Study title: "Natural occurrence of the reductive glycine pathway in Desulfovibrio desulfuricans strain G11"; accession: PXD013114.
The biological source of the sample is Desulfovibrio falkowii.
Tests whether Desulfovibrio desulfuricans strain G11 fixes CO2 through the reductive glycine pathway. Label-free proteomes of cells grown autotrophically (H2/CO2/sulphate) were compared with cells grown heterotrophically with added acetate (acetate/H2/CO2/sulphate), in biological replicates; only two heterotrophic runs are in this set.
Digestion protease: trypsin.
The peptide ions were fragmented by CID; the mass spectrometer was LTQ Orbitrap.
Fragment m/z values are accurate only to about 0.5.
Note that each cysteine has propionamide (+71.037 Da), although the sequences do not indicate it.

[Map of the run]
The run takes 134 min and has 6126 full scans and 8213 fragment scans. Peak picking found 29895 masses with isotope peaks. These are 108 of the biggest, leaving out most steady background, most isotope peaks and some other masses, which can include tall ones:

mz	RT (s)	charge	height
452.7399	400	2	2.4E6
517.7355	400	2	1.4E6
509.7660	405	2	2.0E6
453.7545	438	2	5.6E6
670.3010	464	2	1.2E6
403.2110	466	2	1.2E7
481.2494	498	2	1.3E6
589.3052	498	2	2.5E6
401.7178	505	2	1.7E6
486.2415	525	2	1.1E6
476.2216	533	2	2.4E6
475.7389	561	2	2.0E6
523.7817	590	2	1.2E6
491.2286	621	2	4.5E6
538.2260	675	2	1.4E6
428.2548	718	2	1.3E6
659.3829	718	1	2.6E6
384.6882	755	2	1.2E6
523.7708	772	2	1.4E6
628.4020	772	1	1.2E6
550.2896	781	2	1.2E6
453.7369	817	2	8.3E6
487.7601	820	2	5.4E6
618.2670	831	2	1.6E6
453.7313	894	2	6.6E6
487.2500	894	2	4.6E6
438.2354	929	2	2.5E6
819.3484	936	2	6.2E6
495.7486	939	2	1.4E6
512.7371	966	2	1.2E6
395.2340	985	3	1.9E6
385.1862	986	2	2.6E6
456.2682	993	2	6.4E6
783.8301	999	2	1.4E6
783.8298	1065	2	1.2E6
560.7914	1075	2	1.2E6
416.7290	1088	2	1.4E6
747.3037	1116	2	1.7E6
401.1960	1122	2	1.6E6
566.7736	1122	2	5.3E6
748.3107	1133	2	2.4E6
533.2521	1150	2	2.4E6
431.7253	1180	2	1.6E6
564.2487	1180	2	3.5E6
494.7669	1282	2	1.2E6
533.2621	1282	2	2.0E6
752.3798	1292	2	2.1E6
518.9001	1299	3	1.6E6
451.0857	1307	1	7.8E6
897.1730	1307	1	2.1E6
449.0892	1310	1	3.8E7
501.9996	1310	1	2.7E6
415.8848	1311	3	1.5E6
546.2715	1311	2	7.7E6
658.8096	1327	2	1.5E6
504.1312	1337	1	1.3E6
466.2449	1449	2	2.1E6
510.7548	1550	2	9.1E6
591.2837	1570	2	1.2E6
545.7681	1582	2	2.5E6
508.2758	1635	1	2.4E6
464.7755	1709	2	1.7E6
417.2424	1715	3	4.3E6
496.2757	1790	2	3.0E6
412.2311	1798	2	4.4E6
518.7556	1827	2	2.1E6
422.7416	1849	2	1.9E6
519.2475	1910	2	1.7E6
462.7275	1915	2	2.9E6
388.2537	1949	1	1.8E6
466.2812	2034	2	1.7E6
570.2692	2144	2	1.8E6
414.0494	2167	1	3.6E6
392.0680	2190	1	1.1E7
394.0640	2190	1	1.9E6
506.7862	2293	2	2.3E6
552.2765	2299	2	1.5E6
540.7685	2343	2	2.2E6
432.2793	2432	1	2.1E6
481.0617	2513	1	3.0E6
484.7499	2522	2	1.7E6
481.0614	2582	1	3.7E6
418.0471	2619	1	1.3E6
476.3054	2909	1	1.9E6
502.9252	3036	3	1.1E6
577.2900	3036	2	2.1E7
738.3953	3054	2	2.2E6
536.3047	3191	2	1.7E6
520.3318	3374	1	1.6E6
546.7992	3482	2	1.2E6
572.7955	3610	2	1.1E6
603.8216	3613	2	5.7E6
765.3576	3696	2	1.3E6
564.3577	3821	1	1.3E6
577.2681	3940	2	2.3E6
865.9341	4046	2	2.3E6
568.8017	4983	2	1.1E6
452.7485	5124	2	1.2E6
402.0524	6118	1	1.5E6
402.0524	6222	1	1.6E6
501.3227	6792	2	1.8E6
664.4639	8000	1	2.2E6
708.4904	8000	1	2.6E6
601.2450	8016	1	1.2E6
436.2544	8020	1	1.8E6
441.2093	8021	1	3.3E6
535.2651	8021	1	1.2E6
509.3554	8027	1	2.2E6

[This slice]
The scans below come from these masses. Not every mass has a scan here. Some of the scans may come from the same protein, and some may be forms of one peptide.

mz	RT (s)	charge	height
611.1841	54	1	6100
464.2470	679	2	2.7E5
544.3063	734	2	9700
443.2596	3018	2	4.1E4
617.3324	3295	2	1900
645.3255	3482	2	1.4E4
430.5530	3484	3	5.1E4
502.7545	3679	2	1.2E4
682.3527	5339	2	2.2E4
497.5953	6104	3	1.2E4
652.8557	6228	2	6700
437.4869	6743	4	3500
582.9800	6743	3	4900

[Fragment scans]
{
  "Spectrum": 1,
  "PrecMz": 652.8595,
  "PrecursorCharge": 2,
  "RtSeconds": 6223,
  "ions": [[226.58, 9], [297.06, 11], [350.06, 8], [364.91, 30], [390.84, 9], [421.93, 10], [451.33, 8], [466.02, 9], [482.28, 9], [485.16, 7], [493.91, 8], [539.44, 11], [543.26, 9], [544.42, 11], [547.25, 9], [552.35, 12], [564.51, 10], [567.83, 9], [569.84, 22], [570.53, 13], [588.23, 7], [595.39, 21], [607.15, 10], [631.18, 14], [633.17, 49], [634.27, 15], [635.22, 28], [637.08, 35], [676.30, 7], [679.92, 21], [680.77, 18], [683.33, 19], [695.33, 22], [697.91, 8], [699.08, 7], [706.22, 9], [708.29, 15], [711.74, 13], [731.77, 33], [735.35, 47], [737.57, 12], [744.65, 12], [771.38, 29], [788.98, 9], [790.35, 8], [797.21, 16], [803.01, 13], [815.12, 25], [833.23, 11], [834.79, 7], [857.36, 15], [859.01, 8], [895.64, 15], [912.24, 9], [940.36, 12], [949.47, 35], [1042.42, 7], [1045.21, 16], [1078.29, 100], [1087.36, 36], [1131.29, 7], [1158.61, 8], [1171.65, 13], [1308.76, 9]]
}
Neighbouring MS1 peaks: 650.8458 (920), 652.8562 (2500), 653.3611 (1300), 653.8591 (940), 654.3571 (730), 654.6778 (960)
Match: IIEDVQEIFAK
Certainty: very high
Assigned peaks:
364.91  y3
607.15  y5
735.35  y6
949.47  y8
1078.29  y9
940.36  b8
1087.36  b9
1158.61  b10

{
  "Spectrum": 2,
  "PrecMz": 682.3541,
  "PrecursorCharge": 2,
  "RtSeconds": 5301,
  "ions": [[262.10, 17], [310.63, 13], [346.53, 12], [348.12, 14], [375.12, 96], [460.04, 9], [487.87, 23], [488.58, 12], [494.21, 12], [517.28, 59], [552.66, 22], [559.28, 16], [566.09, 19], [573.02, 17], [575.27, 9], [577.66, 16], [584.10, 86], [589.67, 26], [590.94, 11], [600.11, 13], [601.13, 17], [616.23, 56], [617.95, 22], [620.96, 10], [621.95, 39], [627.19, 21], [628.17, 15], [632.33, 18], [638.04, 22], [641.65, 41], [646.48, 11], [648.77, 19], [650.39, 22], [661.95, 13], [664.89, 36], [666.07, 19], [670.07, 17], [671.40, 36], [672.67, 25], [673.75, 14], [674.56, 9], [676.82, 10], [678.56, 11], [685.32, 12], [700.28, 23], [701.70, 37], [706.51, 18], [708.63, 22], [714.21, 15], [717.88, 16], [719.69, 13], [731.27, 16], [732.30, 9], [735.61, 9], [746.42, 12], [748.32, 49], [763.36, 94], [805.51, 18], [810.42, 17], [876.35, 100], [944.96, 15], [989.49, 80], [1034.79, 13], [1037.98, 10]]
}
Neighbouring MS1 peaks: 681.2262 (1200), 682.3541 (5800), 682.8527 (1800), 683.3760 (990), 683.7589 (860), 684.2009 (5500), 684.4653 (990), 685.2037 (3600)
Match: M[Oxidation]NILIFGPNGSGK
Certainty: very high
Assigned peaks:
348.12  y4
559.28  y6
616.23  y7
763.36  y8
876.35  y9
989.49  y10
262.10  b2
375.12  b3
601.13  b5
748.32  b6
805.51  b7
731.27  b6-NH3
732.30  b6-NH3 13C

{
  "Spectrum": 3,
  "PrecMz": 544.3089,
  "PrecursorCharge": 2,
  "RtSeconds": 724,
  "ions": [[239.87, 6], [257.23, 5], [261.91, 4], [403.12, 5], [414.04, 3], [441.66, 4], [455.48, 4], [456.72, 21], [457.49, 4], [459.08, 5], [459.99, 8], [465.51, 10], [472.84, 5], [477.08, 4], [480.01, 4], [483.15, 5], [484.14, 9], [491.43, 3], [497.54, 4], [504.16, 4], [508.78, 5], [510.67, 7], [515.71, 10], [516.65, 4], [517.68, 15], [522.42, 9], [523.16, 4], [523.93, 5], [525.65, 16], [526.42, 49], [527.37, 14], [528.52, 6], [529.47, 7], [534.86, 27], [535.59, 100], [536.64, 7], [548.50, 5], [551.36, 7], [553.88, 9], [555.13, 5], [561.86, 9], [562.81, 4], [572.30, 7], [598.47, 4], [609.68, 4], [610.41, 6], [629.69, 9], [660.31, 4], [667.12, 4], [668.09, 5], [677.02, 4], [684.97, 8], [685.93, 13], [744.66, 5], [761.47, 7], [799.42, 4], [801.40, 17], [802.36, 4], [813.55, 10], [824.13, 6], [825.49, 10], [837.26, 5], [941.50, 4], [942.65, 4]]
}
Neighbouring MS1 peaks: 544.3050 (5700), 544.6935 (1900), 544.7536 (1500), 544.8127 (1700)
Match: GTQGDLIKQK
Certainty: very high
Assigned peaks:
629.69  y5
801.40  y7
465.51  y8 2+
515.71  y9 2+
459.08  b5
572.30  b6
813.55  b8
941.50  b9
257.23  y2-H2O
535.59  prec-H2O 2+
802.36  y7 13C

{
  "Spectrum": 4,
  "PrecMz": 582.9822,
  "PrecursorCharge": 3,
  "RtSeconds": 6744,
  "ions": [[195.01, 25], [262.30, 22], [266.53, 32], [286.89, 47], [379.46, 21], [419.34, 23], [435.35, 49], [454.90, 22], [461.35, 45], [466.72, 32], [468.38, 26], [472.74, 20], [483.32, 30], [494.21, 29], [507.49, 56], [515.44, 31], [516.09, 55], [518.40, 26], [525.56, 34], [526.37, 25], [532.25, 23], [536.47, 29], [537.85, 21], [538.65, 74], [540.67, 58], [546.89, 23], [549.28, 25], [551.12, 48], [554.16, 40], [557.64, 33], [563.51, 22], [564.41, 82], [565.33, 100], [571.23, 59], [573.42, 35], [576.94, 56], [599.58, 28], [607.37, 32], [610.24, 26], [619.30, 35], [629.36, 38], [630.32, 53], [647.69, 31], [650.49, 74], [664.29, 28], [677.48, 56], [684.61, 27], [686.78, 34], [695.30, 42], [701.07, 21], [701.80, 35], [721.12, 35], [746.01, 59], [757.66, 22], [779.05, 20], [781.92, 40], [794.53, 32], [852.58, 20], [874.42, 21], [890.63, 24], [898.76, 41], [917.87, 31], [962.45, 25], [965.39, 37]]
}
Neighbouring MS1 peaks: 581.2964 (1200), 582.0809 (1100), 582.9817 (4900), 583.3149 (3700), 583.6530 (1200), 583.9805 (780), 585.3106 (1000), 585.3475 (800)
Match: QKYNLAHIESGAIFR
Certainty: high
Assigned peaks:
435.35  y3
563.51  y5
650.49  y6
515.44  y9 2+
551.12  y10 2+
607.37  y11 2+
664.29  y12 2+
746.01  y13 2+
549.28  b9 2+
419.34  b7-H2O 2+
576.94  prec-H2O 3+

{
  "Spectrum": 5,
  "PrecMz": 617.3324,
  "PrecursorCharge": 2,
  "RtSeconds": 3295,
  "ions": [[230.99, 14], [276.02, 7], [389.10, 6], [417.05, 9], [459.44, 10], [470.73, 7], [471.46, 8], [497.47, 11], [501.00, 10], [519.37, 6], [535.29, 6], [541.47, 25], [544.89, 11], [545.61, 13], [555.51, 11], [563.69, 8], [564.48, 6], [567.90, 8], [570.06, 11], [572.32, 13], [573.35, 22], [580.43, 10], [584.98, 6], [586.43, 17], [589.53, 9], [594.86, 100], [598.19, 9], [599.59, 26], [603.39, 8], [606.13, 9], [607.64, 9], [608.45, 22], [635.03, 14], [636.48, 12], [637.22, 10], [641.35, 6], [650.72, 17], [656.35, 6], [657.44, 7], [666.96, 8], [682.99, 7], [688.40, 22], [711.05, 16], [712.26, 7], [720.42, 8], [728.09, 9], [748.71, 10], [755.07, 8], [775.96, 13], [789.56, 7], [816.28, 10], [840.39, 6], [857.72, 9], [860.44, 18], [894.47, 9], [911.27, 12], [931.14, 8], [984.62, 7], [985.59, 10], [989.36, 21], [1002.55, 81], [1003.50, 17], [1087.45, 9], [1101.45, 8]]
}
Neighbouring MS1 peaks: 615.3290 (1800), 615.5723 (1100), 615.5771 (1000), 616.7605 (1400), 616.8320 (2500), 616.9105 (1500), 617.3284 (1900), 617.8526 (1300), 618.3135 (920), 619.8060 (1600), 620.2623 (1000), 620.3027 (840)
Match: MVADGATVLVEK as its M+1 isotope
Certainty: very high
Assigned peaks:
276.02  y2
688.40  y6
816.28  y8
1002.55  y10
1101.45  y11
230.99  b2
417.05  b4
984.62  y10-H2O
985.59  y10-NH3
840.39  b9-H2O
389.10  a4
607.64  prec-H2O 2+
1003.50  y10 13C

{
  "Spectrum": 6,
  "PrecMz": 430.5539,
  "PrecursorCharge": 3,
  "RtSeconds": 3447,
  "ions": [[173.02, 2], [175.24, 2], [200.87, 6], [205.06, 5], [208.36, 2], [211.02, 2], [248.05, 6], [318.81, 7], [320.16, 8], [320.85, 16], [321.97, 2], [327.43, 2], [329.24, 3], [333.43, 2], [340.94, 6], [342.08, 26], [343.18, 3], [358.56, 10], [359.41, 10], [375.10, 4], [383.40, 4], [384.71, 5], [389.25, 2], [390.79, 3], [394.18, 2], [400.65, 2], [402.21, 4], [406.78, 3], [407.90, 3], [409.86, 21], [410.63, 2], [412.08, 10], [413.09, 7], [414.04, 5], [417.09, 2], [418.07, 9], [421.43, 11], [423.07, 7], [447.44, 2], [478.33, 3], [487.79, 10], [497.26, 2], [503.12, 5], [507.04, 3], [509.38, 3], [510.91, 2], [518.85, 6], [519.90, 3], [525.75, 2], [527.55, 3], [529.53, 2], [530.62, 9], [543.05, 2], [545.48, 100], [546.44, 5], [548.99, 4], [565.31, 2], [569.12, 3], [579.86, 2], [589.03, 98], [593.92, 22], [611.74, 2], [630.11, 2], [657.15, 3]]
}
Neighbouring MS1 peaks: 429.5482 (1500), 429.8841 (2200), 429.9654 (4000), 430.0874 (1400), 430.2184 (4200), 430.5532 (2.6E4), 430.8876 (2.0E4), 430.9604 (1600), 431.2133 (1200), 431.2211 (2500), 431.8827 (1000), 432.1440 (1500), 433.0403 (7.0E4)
Match: LSDEWLNKER
Certainty: very high
Assigned peaks:
175.24  y1
487.79  y7 2+
545.48  y8 2+
589.03  y9 2+

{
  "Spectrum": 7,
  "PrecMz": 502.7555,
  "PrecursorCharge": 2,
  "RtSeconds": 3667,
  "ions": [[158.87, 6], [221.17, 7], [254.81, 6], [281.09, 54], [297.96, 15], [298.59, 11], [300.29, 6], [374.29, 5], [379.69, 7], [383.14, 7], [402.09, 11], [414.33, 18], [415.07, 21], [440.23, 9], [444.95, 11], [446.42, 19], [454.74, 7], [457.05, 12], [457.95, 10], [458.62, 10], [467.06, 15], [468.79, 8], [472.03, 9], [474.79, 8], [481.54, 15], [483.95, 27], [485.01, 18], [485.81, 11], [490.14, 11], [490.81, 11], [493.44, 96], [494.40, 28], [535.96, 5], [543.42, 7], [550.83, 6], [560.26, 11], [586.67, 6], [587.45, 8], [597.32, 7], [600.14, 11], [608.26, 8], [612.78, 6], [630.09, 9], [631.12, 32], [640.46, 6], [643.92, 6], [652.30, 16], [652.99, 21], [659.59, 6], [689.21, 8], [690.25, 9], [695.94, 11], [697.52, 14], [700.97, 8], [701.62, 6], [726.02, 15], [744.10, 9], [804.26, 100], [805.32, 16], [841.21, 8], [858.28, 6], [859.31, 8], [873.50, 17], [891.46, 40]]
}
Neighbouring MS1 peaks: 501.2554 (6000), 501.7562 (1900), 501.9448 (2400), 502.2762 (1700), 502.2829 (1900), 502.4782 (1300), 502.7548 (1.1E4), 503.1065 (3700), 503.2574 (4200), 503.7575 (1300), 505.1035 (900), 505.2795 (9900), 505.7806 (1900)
Match: LSDEWLNK
Certainty: very high
Assigned peaks:
374.29  y3
560.26  y4
281.09  y4 2+
689.21  y5
804.26  y6
891.46  y7
444.95  b4
631.12  b5
744.10  b6
858.28  b7
297.96  b3-H2O
841.21  b7-NH3
493.44  prec-H2O 2+
158.87  imm. W
805.32  y6 13C

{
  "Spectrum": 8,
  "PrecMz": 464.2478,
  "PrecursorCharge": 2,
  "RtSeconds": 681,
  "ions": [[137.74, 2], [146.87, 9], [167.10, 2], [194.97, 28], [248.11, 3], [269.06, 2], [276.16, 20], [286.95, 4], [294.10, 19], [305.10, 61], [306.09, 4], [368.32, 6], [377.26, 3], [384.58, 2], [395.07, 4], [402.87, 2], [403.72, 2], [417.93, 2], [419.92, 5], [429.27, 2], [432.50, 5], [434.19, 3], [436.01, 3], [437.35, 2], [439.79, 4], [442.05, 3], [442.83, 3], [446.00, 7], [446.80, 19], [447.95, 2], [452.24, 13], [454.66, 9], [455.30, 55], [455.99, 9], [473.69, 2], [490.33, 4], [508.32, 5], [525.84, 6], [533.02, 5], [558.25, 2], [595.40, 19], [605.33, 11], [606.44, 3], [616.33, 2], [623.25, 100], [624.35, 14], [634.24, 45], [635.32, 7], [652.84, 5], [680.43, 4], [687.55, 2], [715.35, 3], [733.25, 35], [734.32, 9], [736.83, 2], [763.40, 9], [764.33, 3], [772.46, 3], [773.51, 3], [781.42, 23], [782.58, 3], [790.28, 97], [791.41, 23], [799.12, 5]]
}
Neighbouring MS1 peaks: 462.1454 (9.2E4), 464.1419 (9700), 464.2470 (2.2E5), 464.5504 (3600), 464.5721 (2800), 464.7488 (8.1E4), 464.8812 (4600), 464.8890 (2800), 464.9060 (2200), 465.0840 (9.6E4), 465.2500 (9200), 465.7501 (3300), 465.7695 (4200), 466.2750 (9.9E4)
Match: HGVTIDGTK
Certainty: very high
Assigned peaks:
248.11  y2
305.10  y3
634.24  y6
733.25  y7
790.28  y8
194.97  b2
294.10  b3
395.07  b4
508.32  b5
623.25  b6
781.42  b8
616.33  y6-H2O
715.35  y7-H2O
276.16  b3-H2O
605.33  b6-H2O
763.40  b8-H2O
167.10  a2
455.30  prec-H2O 2+
455.99  prec-NH3 2+
606.44  b6-H2O 13C
624.35  b6 13C
635.32  y6 13C
734.32  y7 13C
764.33  b8-H2O 13C
782.58  b8 13C
791.41  y8 13C

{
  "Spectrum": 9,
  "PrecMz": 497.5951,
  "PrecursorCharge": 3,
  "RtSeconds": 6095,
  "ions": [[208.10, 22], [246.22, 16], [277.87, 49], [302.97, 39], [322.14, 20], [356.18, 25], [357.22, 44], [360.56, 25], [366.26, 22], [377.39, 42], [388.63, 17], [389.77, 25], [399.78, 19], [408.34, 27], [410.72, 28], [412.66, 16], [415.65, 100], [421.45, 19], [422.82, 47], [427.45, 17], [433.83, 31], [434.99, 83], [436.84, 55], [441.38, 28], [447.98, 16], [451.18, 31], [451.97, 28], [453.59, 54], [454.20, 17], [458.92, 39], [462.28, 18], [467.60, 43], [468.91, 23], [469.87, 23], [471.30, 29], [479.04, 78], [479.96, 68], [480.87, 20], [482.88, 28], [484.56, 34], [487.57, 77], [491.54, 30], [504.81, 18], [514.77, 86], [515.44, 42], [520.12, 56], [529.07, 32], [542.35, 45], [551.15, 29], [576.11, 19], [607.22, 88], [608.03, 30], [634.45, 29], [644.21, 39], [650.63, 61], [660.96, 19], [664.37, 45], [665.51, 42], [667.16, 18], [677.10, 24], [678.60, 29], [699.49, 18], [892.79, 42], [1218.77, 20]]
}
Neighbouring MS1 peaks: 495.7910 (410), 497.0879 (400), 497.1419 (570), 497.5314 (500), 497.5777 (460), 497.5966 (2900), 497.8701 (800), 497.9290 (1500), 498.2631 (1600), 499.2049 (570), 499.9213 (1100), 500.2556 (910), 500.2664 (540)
Compared with scan 4, the neutral mass is about 256.16 Da lighter. Shared peaks include scan 4's y9 2+, y10 2+, y11 2+ and y12 2+. Moved by the same mass, divided by the ion's charge: that scan's b9 2+ to 421.45 (b7 2+ here).
Match: YNLAHIESGAIFR
Certainty: very high
Assigned peaks:
322.14  y2
515.44  y9 2+
551.15  y10 2+
607.22  y11 2+
664.37  y12 2+
462.28  b4
421.45  b7 2+
529.07  b10 2+

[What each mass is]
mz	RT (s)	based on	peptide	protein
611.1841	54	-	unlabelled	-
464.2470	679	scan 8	HGVTIDGTK	proton-translocating NAD(P)(+) transhydrogenase (A0ABQ0EBQ5)
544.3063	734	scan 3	GTQGDLIKQK	adk
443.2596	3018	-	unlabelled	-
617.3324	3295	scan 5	MVADGATVLVEK as its M+1 isotope	proton-translocating NAD(P)(+) transhydrogenase (A0ABQ0EBQ5)
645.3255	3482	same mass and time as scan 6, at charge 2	LSDEWLNKER	proton-translocating NAD(P)(+) transhydrogenase (A0ABQ0EBQ5)
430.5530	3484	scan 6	LSDEWLNKER	proton-translocating NAD(P)(+) transhydrogenase (A0ABQ0EBQ5)
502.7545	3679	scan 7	LSDEWLNK	proton-translocating NAD(P)(+) transhydrogenase (A0ABQ0EBQ5)
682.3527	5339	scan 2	M[Oxidation]NILIFGPNGSGK	adk
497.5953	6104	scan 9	YNLAHIESGAIFR	adk
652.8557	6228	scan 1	IIEDVQEIFAK	proton-translocating NAD(P)(+) transhydrogenase (A0ABQ0EBQ5)
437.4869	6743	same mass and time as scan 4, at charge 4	QKYNLAHIESGAIFR	adk
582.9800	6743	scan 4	QKYNLAHIESGAIFR	adk

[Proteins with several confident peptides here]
- Scans 1, 5, 6, 7 and 8: 5 peptides of proton-translocating NAD(P)(+) transhydrogenase (Defa_25090, A0ABQ0EBQ5). These scans cover residues 31-42, 62-72, 246-255 and 320-328 of its 390 residues.
- Scans 2, 3, 4 and 9: 4 peptides of Adenylate kinase (adk, A0ABQ0E4Z5). These scans cover residues 1-36 of its 223 residues.